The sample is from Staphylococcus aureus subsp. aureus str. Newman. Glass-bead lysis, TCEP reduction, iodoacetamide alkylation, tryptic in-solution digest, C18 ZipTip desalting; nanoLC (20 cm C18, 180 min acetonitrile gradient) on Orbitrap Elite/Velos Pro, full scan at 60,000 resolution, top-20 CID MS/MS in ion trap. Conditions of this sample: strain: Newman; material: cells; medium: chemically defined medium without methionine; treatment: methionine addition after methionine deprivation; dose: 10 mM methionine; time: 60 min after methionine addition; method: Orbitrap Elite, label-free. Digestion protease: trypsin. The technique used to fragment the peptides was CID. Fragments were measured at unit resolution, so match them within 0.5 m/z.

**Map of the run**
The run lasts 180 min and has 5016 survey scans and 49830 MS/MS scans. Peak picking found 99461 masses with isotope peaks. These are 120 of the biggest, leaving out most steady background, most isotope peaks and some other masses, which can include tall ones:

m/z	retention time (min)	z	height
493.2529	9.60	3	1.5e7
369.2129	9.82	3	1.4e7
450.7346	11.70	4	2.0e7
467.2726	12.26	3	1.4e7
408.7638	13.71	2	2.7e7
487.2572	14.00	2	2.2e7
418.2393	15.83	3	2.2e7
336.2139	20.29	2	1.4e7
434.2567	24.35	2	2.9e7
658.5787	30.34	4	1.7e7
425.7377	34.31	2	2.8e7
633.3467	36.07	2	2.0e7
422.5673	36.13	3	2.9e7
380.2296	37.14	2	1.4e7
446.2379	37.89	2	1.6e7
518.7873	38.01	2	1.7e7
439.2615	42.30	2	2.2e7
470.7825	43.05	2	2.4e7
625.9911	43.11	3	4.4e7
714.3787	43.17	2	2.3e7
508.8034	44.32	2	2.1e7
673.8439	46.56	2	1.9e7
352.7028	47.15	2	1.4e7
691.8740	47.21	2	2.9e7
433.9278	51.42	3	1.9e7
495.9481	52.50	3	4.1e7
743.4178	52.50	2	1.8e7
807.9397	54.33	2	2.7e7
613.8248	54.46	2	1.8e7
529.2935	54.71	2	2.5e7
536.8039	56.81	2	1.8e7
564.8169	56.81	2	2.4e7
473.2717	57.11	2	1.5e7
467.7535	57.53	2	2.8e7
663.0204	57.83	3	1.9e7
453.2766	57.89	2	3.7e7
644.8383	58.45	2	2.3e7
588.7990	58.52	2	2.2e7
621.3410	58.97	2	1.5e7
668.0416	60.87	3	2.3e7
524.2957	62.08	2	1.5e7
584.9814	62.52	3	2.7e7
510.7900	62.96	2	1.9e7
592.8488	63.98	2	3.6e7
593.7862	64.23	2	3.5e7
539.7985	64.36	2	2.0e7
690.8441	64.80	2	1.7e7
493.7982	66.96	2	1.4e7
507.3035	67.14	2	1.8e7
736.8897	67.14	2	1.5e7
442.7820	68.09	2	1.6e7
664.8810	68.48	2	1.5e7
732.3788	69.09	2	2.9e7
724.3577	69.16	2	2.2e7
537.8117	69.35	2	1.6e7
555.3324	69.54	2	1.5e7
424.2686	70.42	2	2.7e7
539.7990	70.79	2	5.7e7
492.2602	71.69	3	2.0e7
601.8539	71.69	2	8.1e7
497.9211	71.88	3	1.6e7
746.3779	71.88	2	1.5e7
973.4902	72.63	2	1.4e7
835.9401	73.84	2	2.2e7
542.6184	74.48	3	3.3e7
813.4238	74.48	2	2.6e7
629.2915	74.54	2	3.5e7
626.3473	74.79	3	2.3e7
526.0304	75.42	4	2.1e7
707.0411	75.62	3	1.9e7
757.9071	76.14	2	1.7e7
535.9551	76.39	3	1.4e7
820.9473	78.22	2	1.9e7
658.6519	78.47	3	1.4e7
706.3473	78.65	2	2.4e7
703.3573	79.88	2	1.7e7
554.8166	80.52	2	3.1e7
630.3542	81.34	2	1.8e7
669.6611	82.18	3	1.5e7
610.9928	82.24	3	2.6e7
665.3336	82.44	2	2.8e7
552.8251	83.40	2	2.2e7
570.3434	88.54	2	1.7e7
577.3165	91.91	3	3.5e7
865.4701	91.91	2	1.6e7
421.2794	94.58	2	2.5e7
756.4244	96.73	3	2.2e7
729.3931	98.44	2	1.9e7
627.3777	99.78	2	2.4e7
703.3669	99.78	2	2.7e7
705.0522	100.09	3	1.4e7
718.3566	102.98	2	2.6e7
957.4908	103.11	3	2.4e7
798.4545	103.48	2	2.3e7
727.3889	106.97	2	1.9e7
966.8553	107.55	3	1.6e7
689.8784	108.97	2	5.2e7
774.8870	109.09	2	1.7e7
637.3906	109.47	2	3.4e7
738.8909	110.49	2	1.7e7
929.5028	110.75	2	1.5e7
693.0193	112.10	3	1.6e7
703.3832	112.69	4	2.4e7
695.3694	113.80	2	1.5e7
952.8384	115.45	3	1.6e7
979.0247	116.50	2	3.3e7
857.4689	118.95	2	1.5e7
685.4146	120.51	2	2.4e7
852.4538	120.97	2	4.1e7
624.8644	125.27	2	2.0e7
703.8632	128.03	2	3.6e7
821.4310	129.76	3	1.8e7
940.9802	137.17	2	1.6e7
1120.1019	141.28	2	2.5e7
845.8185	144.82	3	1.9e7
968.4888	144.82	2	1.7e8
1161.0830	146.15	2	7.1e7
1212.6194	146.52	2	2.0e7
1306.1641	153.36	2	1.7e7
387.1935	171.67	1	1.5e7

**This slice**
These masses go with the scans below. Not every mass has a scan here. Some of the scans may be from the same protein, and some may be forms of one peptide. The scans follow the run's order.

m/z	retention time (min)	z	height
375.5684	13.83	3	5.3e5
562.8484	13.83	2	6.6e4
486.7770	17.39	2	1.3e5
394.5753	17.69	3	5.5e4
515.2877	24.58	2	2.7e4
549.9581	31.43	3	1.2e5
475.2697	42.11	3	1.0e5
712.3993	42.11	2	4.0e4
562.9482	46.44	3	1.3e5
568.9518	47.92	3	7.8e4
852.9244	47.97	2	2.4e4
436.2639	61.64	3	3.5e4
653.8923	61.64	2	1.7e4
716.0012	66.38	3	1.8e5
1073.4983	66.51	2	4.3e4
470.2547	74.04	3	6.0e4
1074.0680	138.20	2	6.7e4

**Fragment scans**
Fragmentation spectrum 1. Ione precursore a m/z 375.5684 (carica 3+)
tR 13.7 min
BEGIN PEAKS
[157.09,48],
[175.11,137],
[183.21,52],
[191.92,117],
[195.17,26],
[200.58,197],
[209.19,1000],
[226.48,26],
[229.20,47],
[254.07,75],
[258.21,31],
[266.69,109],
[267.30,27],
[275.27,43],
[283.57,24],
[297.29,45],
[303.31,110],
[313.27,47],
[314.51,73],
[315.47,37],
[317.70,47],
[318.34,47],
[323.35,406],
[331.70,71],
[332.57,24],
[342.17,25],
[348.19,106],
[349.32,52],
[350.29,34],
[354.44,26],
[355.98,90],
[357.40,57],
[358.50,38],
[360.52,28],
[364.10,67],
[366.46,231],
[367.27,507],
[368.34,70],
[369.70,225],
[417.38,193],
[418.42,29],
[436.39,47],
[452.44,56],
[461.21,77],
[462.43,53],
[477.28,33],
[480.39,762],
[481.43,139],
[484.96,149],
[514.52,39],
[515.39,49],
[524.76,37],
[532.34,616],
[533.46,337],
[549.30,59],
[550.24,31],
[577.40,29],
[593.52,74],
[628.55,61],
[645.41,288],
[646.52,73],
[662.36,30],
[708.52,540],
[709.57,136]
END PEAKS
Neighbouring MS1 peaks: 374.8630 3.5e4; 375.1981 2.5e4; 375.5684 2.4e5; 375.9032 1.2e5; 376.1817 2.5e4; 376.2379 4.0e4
Top hit: RPIILDNKR
Reliability: 99%
Annotation:
| m/z | ion |
|---|---|
| 209.19 | y3^2 |
| 480.39 | b4 |
| 532.34 | y4 |
| 708.52 | b6 |
| 367.27 | b3 |
| 323.35 | y5^2 |
| 645.41 | y5 |
| 369.70 | p-H2O^3 |
| 417.38 | y3 |
| 484.96 | y8^2 |
| 481.43 | b4 M+1 |
| 175.11 | y1 |
| 709.57 | b6 M+1 |
| 303.31 | y2 |
| 266.69 | y4^2 |
| 593.52 | b5 |
| 646.52 | y5 M+1 |
| 368.34 | b3 M+1 |
| 436.39 | y7^2 |
| 297.29 | b5^2 |
| 418.42 | y3 M+1 |

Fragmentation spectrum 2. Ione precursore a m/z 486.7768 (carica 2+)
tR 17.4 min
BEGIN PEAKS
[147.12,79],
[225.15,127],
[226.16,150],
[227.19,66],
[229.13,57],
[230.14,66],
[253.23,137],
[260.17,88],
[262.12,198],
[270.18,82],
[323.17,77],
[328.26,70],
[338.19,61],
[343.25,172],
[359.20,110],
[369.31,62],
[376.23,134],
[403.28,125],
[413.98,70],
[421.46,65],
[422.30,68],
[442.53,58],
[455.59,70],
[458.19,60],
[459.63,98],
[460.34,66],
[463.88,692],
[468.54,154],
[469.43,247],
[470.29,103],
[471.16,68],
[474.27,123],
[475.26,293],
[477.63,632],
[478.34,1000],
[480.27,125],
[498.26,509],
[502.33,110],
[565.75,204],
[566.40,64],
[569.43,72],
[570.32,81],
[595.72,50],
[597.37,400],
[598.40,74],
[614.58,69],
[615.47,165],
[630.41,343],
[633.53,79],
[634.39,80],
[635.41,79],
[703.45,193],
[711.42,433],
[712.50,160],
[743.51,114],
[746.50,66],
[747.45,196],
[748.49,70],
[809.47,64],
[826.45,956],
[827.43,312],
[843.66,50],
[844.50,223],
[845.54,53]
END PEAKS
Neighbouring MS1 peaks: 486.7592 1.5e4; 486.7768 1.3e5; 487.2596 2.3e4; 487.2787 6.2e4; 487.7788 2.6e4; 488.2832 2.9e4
Top hit: LRVEVNDK
Reliability: 99%
Annotation:
| m/z | ion |
|---|---|
| 826.45 | b7 |
| 477.63 | p-H2O^2 |
| 498.26 | b4 |
| 711.42 | b6 |
| 597.37 | b5 |
| 827.43 | b7 M+1 |
| 475.26 | y4 |
| 262.12 | y2 |
| 703.45 | y6 |
| 712.50 | b6 M+1 |
| 253.23 | b2-NH3 |
| 376.23 | y3 |
| 480.27 | b4-H2O |
| 359.20 | y3-NH3 |
| 270.18 | b2 |
| 147.12 | y1 |
| 598.40 | b5 M+1 |
| 569.43 | a5 |
| 809.47 | b7-NH3 |
| 369.31 | b3 |
| 458.19 | y4-NH3 |

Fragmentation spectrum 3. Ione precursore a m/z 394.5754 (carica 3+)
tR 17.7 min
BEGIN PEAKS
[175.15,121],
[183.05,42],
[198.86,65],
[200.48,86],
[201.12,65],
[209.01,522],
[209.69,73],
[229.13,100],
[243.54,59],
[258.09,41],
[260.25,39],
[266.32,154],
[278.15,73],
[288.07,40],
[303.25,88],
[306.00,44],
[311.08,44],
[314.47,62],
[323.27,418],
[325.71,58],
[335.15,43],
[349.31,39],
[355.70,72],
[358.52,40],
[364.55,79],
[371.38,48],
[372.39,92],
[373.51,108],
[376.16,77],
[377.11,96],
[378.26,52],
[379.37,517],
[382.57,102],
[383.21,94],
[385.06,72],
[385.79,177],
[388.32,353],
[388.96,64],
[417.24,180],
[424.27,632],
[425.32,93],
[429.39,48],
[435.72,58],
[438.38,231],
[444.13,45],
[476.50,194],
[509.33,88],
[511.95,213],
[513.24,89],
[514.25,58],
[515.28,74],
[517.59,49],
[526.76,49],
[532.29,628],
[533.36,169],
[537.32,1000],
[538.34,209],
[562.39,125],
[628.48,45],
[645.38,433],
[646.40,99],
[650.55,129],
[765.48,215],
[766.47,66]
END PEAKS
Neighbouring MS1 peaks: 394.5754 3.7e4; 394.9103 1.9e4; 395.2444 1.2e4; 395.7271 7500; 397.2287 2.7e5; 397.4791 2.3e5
Top hit: [+57.0215]-RPIILDNKR
Reliability: 50%
Annotation:
| m/z | ion |
|---|---|
| 537.32 | b4 |
| 424.27 | b3 |
| 532.29 | y4 |
| 645.38 | y5 |
| 323.27 | y5^2 |
| 765.48 | b6 |
| 538.34 | b4 M+1 |
| 417.24 | y3 |
| 533.36 | y4 M+1 |
| 650.55 | b5 |
| 175.15 | y1 |
| 646.40 | y5 M+1 |
| 383.21 | b6^2 |
| 425.32 | b3 M+1 |
| 303.25 | y2 |
| 515.28 | y4-NH3 |
| 766.47 | b6 M+1 |
| 325.71 | b5^2 |

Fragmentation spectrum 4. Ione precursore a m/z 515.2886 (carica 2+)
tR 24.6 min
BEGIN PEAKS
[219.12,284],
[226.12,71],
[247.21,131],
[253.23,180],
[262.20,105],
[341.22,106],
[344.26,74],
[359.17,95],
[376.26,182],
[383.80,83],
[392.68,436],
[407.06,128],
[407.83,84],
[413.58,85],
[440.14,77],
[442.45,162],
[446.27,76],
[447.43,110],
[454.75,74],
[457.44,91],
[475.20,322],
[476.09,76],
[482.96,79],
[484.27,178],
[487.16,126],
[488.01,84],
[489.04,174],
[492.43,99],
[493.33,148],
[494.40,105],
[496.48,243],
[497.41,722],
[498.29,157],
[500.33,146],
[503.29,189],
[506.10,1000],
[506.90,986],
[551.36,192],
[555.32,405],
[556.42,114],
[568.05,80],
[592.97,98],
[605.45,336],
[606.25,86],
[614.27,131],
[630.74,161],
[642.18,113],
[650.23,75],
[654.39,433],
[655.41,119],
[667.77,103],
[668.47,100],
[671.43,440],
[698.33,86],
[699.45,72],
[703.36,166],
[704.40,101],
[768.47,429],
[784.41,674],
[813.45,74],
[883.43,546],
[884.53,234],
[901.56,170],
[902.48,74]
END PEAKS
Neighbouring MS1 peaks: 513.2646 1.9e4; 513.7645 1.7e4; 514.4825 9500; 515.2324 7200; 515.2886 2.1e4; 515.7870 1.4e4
Compared with scan 2, this peptide measures about 57.02 Da heavier. The peaks in common include scan 2's y2, y3, y4 and y6. Shifted by that mass: scan 2's b4 to 555.32, b5 to 654.39, b6 to 768.47, b7 to 883.43.
Top hit: [+57.0215]-LRVEVNDK
Reliability: 50%
Other possibilities: LRVE[+57.0215]VNDK - 5%
Too few site-determining ions to place the modification firmly.
Annotation, taking the likeliest candidate:
| m/z | ion |
|---|---|
| 506.10 | p-H2O^2 |
| 883.43 | b7 |
| 654.39 | b5 |
| 768.47 | b6 |
| 555.32 | b4 |
| 475.20 | y4 |
| 884.53 | b7 M+1 |
| 376.26 | y3 |
| 703.36 | y6 |
| 655.41 | b5 M+1 |
| 556.42 | b4 M+1 |
| 262.20 | y2 |
| 359.17 | y3-NH3 |
| 476.09 | y4 M+1 |

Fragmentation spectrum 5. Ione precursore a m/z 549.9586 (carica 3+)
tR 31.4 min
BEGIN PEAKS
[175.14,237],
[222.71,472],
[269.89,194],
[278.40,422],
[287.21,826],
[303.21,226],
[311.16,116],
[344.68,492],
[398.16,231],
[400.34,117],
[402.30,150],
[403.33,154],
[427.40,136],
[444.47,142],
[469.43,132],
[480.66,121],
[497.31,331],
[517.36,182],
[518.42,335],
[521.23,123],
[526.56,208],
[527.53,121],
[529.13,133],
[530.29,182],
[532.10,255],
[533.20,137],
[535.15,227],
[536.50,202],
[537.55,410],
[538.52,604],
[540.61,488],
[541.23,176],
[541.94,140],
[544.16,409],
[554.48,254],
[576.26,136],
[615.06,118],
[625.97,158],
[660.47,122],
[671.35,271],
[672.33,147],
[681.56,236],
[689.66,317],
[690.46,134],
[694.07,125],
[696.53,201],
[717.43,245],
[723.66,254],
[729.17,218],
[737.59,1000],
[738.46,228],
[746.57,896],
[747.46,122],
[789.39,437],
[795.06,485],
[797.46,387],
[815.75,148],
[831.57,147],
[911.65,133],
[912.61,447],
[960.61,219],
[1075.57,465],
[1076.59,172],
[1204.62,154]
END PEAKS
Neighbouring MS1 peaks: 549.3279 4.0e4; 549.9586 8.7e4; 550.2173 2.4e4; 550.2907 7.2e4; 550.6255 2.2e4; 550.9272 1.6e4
Top hit: RLQVGYNEDEIRR
Reliability: 99%
Annotation:
| m/z | ion |
|---|---|
| 737.59 | b12^2 |
| 746.57 | y12^2 |
| 287.21 | y4^2 |
| 538.52 | b9^2 |
| 344.68 | y5^2 |
| 222.71 | y3^2 |
| 1075.57 | b9 |
| 544.16 | p-H2O^3 |
| 497.31 | b4 |
| 689.66 | y11^2 |
| 671.35 | y5-NH3 |
| 554.48 | b5 |
| 717.43 | b6 |
| 175.14 | y1 |
| 398.16 | b3 |
| 960.61 | b8 |
| 1076.59 | b9 M+1 |
| 625.97 | y10^2 |
| 1204.62 | b10 |
| 831.57 | b7 |
| 672.33 | y5-NH3 M+1 |
| 444.47 | y3 |
| 576.26 | y9^2 |
| 480.66 | b8^2 |
| 400.34 | y6-H2O^2 |

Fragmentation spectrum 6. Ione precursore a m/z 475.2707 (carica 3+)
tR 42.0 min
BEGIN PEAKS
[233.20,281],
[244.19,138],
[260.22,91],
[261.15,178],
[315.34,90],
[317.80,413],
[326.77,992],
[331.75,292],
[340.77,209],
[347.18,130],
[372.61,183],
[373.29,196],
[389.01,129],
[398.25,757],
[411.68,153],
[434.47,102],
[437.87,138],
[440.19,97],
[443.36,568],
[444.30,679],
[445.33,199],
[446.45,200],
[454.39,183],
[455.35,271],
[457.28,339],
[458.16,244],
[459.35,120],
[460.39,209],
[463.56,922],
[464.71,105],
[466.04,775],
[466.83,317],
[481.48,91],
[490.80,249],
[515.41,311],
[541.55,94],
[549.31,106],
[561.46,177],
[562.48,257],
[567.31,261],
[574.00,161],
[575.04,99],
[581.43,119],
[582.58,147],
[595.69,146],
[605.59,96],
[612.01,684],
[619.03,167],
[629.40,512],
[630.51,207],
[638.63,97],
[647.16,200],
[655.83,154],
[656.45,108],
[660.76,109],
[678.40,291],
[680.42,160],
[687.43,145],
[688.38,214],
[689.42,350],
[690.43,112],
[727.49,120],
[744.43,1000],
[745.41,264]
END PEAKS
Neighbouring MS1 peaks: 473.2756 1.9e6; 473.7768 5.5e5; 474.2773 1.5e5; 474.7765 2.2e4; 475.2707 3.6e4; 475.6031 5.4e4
Top hit: LTHQSIDNAALLK
Reliability: 99%
Annotation:
| m/z | ion |
|---|---|
| 744.43 | y7 |
| 398.25 | b7^2 |
| 444.30 | y4 |
| 629.40 | y6 |
| 515.41 | y5 |
| 455.35 | b8^2 |
| 745.41 | y7 M+1 |
| 567.31 | b5 |
| 490.80 | b9^2 |
| 340.77 | b6^2 |
| 630.51 | y6 M+1 |
| 445.33 | y4 M+1 |
| 373.29 | y3 |
| 680.42 | b6 |
| 655.83 | y12^2 |
| 549.31 | b5-H2O |
| 605.59 | y11^2 |
| 260.22 | y2 |
| 315.34 | y6^2 |

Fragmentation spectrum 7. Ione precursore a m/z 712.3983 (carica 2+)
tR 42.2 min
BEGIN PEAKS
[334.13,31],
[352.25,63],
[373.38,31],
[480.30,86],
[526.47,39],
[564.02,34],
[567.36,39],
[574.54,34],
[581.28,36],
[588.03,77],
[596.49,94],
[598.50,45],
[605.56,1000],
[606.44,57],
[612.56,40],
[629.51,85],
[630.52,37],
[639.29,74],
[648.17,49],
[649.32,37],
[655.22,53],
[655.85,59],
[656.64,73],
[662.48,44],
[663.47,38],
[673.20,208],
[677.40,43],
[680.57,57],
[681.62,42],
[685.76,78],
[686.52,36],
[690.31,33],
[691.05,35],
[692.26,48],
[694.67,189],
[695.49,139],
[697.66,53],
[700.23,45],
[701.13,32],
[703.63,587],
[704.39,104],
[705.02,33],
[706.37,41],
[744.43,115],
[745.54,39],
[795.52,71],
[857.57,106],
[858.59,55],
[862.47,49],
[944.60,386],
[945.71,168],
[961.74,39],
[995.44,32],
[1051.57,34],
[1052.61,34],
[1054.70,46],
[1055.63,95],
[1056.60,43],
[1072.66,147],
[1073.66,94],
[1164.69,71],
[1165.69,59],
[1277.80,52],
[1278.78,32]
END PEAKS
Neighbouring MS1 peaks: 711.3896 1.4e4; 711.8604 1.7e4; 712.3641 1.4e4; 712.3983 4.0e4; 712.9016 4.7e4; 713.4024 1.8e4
The same neutral mass as scan 6, at another charge and at about the same time. Recurring here: that scan's b5, b6, y3, y6, y7 and y11^2.
Top hit: LTHQSIDNAALLK
Reliability: 99%
Annotation:
| m/z | ion |
|---|---|
| 605.56 | y11^2 |
| 703.63 | p-H2O^2 |
| 944.60 | y9 |
| 945.71 | y9 M+1 |
| 1072.66 | y10 |
| 744.43 | y7 |
| 857.57 | y8 |
| 1055.63 | y10-NH3 |
| 596.49 | y11-H2O^2 |
| 1073.66 | y10 M+1 |
| 480.30 | b4 |
| 629.51 | y6 |
| 795.52 | b7 |
| 1164.69 | b11 |
| 352.25 | b3 |
| 1165.69 | b11 M+1 |
| 680.57 | b6 |
| 858.59 | y8 M+1 |
| 1277.80 | b12 |
| 1054.70 | y10-H2O |
| 662.48 | b6-H2O |
| 1056.60 | y10-NH3 M+1 |
| 567.36 | b5 |
| 745.54 | y7 M+1 |
| 630.52 | y6 M+1 |
| 1051.57 | b10 |
| 1278.78 | b12 M+1 |
| 373.38 | y3 |

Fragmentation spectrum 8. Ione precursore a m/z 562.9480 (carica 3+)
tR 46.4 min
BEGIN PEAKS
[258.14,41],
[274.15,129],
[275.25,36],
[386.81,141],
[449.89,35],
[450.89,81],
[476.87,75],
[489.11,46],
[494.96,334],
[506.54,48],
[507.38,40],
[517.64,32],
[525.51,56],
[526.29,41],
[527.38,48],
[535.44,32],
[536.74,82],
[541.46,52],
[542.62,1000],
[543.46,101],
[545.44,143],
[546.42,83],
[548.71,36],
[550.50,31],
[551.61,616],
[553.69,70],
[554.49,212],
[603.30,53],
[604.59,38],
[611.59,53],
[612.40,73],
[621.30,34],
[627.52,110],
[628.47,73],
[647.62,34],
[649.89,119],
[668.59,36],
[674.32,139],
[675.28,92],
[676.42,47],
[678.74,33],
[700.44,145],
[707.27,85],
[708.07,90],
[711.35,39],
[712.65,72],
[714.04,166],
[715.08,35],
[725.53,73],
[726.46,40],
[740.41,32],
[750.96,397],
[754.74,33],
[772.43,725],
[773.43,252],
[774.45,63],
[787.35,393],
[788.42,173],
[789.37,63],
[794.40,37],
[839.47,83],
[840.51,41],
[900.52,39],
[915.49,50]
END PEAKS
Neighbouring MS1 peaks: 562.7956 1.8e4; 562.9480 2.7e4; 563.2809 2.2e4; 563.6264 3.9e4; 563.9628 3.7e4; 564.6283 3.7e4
Top hit: M[+15.9949]MGD[-18.0106]GIAIKPSQGEVR
Reliability: 50%
Other possibilities: MM[+15.9949]GD[-18.0106]GIAIKPSQGEVR - 40%
Too few site-determining ions to place the modification firmly.
Annotation, taking the likeliest candidate:
| m/z | ion |
|---|---|
| 542.62 | y10^2 |
| 772.43 | y7 |
| 787.35 | b8 |
| 773.43 | y7 M+1 |
| 788.42 | b8 M+1 |
| 386.81 | y7^2 |
| 674.32 | b7 |
| 274.15 | y2 |
| 707.27 | b14^2 |
| 450.89 | y8^2 |
| 603.30 | b6 |
| 915.49 | b9 |
| 900.52 | y8 |

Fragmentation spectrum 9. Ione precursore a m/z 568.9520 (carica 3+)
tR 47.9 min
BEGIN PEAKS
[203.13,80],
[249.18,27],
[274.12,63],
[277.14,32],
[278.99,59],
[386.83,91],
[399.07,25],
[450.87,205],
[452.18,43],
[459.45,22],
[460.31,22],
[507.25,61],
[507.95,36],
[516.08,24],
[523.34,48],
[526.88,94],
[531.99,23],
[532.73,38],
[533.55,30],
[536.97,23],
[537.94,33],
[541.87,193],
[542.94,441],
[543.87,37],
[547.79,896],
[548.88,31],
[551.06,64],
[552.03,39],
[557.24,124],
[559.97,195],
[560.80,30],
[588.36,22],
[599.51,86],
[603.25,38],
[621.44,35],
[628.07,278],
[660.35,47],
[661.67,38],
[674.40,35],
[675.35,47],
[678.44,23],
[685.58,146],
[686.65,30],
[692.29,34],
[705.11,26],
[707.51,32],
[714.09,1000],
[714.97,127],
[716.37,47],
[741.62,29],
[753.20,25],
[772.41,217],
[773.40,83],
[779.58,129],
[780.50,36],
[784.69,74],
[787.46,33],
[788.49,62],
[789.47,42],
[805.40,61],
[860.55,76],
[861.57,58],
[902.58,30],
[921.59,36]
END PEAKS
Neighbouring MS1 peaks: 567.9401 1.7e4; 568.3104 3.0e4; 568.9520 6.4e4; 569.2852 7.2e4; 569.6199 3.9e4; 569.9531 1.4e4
Top hit: M[+15.9949]MGDGIAIKPSQGEVR
Reliability: 75%
Other possibilities: MM[+15.9949]GDGIAIKPSQGEVR - 20%
Too few site-determining ions to place the modification firmly.
Annotation, taking the likeliest candidate:
| m/z | ion |
|---|---|
| 714.09 | y14^2 |
| 542.94 | y10^2 |
| 628.07 | y12^2 |
| 772.41 | y7 |
| 450.87 | y8^2 |
| 685.58 | y13^2 |
| 779.58 | y15^2 |
| 386.83 | y7^2 |
| 599.51 | y11^2 |
| 773.40 | y7 M+1 |
| 274.12 | y2 |
| 805.40 | b8 |
| 278.99 | b2 |
| 675.35 | y6 |
| 716.37 | b14^2 |
| 692.29 | b7 |
| 460.31 | y4 |
| 588.36 | y5 |

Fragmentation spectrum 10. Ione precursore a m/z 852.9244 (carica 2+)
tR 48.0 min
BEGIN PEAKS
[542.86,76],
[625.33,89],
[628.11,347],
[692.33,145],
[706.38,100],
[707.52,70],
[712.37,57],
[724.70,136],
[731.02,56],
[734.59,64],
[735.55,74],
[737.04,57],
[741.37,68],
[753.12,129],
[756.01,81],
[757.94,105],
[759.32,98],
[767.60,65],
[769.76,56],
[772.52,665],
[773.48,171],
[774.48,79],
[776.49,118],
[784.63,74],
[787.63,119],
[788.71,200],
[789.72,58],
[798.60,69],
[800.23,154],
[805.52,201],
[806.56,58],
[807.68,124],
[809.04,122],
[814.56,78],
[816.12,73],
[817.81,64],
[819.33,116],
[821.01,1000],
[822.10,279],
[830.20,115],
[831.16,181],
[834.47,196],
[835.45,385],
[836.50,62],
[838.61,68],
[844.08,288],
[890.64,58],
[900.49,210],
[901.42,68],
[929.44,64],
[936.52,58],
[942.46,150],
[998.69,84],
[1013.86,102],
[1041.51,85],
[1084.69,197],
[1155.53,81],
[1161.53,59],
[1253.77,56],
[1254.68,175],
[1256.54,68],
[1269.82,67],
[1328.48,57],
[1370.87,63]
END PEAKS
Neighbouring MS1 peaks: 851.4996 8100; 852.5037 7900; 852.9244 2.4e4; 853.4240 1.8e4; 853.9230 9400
Top hit: M[+15.9949]MGDGIAIKPSQGEVR
Reliability: 50%
Other possibilities: MM[+15.9949]GDGIAIKPSQGEVR - 35%
Too few site-determining ions to place the modification firmly.
Annotation, taking the likeliest candidate:
| m/z | ion |
|---|---|
| 772.52 | y7 |
| 628.11 | y12^2 |
| 844.08 | p-H2O^2 |
| 900.49 | y8 |
| 805.52 | b8 |
| 1084.69 | y10 |
| 1254.68 | y12 |
| 773.48 | y7 M+1 |
| 692.33 | b7 |
| 1013.86 | y9 |
| 542.86 | y10^2 |
| 901.42 | y8 M+1 |
| 806.56 | b8 M+1 |

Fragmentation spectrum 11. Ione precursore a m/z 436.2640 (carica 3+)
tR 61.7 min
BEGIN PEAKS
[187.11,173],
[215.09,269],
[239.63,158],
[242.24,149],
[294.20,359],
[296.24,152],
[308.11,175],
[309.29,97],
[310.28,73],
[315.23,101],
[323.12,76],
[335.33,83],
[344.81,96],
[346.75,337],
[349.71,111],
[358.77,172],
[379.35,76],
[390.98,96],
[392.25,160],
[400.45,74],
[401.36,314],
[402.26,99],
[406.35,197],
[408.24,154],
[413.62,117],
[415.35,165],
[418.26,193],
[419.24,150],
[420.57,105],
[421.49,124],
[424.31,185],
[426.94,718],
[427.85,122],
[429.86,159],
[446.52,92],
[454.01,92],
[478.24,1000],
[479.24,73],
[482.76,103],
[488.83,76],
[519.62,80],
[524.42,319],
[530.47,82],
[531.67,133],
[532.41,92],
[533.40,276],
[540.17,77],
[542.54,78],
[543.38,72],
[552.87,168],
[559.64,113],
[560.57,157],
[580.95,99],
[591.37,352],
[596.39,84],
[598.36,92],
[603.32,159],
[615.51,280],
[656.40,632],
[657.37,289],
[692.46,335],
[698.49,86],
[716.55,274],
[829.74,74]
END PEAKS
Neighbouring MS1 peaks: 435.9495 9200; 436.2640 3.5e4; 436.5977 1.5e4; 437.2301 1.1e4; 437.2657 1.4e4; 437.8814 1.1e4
Top hit: LKPYITIYAPK
Reliability: 99%
Annotation:
| m/z | ion |
|---|---|
| 478.24 | y4 |
| 591.37 | y5 |
| 346.75 | y6^2 |
| 692.46 | y6 |
| 615.51 | b5 |
| 533.40 | y9^2 |
| 716.55 | b6 |
| 358.77 | b6^2 |
| 415.35 | b7^2 |
| 296.24 | y5^2 |
| 242.24 | b2 |
| 315.23 | y3 |
| 580.95 | b10^2 |
| 532.41 | b9^2 |
| 829.74 | b7 |
| 479.24 | y4 M+1 |

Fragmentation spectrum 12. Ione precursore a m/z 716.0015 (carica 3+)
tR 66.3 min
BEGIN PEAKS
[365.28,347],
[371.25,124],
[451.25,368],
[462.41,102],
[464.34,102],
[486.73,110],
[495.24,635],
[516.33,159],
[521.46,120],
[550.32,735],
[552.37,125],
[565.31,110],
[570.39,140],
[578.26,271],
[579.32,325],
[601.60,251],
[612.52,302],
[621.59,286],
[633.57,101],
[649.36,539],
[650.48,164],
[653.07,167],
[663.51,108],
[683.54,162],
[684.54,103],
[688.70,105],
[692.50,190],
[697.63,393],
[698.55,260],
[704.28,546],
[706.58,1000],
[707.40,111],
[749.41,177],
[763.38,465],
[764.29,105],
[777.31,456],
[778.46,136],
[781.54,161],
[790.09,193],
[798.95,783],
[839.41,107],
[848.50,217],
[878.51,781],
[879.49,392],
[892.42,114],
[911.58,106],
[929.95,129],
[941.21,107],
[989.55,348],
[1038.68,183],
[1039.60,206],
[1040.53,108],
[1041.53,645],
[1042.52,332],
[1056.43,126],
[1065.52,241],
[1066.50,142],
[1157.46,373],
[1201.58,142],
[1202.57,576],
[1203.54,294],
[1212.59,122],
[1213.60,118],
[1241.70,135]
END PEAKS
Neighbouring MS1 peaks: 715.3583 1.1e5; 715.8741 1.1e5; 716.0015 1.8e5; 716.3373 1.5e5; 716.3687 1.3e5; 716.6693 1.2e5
Top hit: YYQHEGYDTPENVVYIR
Reliability: 99%
Annotation:
| m/z | ion |
|---|---|
| 798.95 | b13^2 |
| 550.32 | y4 |
| 495.24 | y8^2 |
| 649.36 | y5 |
| 763.38 | y6 |
| 1157.46 | b9 |
| 451.25 | y3 |
| 989.55 | y8 |
| 579.32 | b9^2 |
| 848.50 | b14^2 |
| 692.50 | b11^2 |
| 749.41 | b12^2 |
| 650.48 | y5 M+1 |
| 570.39 | b9-H2O^2 |
| 929.95 | b15^2 |
| 1056.43 | b8 |
| 892.42 | y7 |
| 839.41 | b14-H2O^2 |
| 764.29 | y6 M+1 |

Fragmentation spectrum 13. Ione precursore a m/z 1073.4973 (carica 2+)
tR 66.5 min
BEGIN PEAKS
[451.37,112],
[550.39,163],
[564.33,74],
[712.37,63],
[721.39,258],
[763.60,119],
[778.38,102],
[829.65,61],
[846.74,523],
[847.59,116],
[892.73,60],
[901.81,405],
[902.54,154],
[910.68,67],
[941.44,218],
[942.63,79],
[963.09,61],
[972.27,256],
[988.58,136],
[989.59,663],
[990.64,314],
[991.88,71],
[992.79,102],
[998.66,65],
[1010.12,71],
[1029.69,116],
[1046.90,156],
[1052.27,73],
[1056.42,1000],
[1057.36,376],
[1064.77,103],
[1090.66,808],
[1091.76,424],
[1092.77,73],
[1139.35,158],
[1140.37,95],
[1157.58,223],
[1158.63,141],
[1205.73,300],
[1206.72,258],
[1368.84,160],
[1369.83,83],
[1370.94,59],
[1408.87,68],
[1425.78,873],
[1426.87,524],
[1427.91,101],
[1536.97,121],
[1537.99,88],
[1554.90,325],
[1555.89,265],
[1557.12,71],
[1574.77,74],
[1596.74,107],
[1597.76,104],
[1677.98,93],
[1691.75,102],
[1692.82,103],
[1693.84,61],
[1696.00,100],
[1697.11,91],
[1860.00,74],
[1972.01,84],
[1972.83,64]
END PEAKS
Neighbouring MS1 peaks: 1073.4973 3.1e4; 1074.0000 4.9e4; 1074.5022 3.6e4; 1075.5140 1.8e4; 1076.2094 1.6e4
The same neutral mass as scan 12, at another charge and at about the same time. Shared peaks include scan 12's b8, b9, y3, y4, y6, y7 and y8.
Top hit: YYQHEGYDTPENVVYIR
Reliability: 99%
Annotation:
| m/z | ion |
|---|---|
| 1056.42 | b8 |
| 1425.78 | y12 |
| 1090.66 | y9 |
| 989.59 | y8 |
| 1426.87 | y12 M+1 |
| 846.74 | y14^2 |
| 1091.76 | y9 M+1 |
| 1057.36 | b8 M+1 |
| 1554.90 | y13 |
| 990.64 | y8 M+1 |
| 1205.73 | y10 |
| 1555.89 | y13 M+1 |
| 1206.72 | y10 M+1 |
| 721.39 | b5 |
| 1157.58 | b9 |
| 941.44 | b7 |
| 550.39 | y4 |
| 1368.84 | y11 |
| 1158.63 | b9 M+1 |
| 763.60 | y6 |
| 451.37 | y3 |
| 1596.74 | b13 |
| 1597.76 | b13 M+1 |
| 1064.77 | p-H2O^2 |
| 1692.82 | y14 M+1 |
| 778.38 | b6 |
| 1691.75 | y14 |
| 1972.01 | b16 |
| 1369.83 | y11 M+1 |
| 942.63 | b7 M+1 |
| 564.33 | a4 |
| 1408.87 | y12-NH3 |
| 910.68 | y15^2 |
| 1972.83 | b16 M+1 |
| 892.73 | y7 |

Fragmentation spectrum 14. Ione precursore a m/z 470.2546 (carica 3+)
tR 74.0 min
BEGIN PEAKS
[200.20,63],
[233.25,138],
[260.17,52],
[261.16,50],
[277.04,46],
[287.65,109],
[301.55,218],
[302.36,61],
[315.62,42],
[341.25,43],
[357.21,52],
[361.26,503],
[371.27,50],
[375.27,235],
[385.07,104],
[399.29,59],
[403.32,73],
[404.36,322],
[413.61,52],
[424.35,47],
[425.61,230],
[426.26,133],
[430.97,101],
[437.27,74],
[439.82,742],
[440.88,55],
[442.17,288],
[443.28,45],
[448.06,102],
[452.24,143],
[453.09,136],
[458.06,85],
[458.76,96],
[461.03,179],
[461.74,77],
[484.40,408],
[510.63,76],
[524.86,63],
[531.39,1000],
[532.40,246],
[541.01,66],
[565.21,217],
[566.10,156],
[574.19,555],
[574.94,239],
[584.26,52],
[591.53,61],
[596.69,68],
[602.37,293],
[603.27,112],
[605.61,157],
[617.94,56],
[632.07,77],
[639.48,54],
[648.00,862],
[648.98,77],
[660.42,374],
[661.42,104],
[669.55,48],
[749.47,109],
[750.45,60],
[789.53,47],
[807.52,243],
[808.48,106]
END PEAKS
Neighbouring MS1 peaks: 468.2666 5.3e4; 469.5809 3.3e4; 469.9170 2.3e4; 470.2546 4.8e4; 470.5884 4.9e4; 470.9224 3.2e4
Top hit: AKELC[+57.0215]FEGITLK
Reliability: 99%
Annotation:
| m/z | ion |
|---|---|
| 531.39 | y5 |
| 439.82 | b7^2 |
| 361.26 | y3 |
| 484.40 | y8^2 |
| 660.42 | y6 |
| 404.36 | y7^2 |
| 602.37 | b5 |
| 442.17 | b4 |
| 532.40 | y5 M+1 |
| 807.52 | y7 |
| 375.27 | b6^2 |
| 605.61 | y10^2 |
| 603.27 | b5 M+1 |
| 749.47 | b6 |
| 808.48 | y7 M+1 |
| 661.42 | y6 M+1 |
| 430.97 | b7-H2O^2 |
| 541.01 | y9^2 |
| 200.20 | b2 |
| 524.86 | b9^2 |
| 750.45 | b6 M+1 |
| 260.17 | y2 |
| 669.55 | y11^2 |
| 424.35 | b4-H2O |
| 789.53 | y7-H2O |
| 443.28 | b4 M+1 |

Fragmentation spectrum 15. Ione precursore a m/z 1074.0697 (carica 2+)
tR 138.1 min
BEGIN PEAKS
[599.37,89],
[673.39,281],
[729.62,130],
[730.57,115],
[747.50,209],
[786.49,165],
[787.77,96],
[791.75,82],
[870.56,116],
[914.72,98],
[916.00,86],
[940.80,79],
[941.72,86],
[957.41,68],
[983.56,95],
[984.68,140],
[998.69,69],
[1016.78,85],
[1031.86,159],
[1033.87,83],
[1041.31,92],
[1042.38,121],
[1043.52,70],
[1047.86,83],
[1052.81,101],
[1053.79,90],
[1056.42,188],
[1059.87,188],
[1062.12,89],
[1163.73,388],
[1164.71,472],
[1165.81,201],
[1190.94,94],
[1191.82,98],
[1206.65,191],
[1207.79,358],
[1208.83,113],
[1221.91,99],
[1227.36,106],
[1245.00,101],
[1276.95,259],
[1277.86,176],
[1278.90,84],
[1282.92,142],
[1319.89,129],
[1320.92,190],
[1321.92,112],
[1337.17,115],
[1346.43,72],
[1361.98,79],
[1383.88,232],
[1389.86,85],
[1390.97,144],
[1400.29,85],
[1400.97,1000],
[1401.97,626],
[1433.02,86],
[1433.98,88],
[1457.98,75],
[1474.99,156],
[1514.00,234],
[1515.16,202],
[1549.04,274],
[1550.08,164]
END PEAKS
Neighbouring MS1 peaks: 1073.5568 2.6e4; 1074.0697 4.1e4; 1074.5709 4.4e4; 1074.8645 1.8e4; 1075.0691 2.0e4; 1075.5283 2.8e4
Top hit: GTNFDVLPLIYQLPNESVK
Reliability: 70%
Annotation:
| m/z | ion |
|---|---|
| 1400.97 | y12 |
| 1401.97 | y12 M+1 |
| 673.39 | y6 |
| 1514.00 | y13 |
| 1383.88 | y12-NH3 |
| 747.50 | b7 |
| 1515.16 | y13 M+1 |
| 786.49 | y7 |
| 1474.99 | b13 |
| 729.62 | b7-H2O |
| 1052.81 | b10-H2O |
| 914.72 | y8 |
| 1190.94 | y10 |
| 1361.98 | b12 |
| 940.80 | b9-NH3 |
| 1457.98 | b13-NH3 |
| 957.41 | b9 |

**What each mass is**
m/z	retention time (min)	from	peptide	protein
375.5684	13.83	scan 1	RPIILDNKR	spx
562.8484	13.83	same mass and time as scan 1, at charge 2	RPIILDNKR	spx
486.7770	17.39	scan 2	LRVEVNDK	ptsG
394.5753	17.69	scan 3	[+57.0215]-RPIILDNKR (only a guess)	spx, if the peptide is right
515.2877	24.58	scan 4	[+57.0215]-LRVEVNDK (uncertain)	ptsG, if the peptide is right
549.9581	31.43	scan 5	RLQVGYNEDEIRR	spx
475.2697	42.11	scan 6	LTHQSIDNAALLK	alsS
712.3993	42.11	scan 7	LTHQSIDNAALLK	alsS
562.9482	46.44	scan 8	M[+15.9949]MGD[-18.0106]GIAIKPSQGEVR (site uncertain)	ptsG
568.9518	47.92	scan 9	M[+15.9949]MGDGIAIKPSQGEVR (site uncertain)	ptsG
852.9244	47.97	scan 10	M[+15.9949]MGDGIAIKPSQGEVR (site uncertain)	ptsG
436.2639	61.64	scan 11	LKPYITIYAPK	nos
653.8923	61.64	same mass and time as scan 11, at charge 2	LKPYITIYAPK	nos
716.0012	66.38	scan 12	YYQHEGYDTPENVVYIR	Acetyltransferase, GNAT family protein (A0A0H3K9N4)
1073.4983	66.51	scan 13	YYQHEGYDTPENVVYIR	Acetyltransferase, GNAT family protein (A0A0H3K9N4)
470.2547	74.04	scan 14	AKELC[+57.0215]FEGITLK	Acetyltransferase, GNAT family protein (A0A0H3K9N4)
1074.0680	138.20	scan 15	GTNFDVLPLIYQLPNESVK (uncertain)	nos, if the peptide is right

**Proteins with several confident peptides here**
- Scans 1 and 5: 2 peptides of Global transcriptional regulator Spx (spx, P60378). These scans cover residues 92-112 of its 131 residues. Scan 3 may belong here too.
- Scans 2, 8, 9 and 10: 2 peptides of PTS system glucose-specific EIICBA component (ptsG, A6QDH3). These scans cover residues 451-458 and 558-573 of its 681 residues. Scan 4 may belong here too.
- Scans 12, 13 and 14: 2 peptides of Acetyltransferase, GNAT family protein (NWMN_2033, A0A0H3K9N4). These scans cover residues 2-13 and 73-89 of its 286 residues.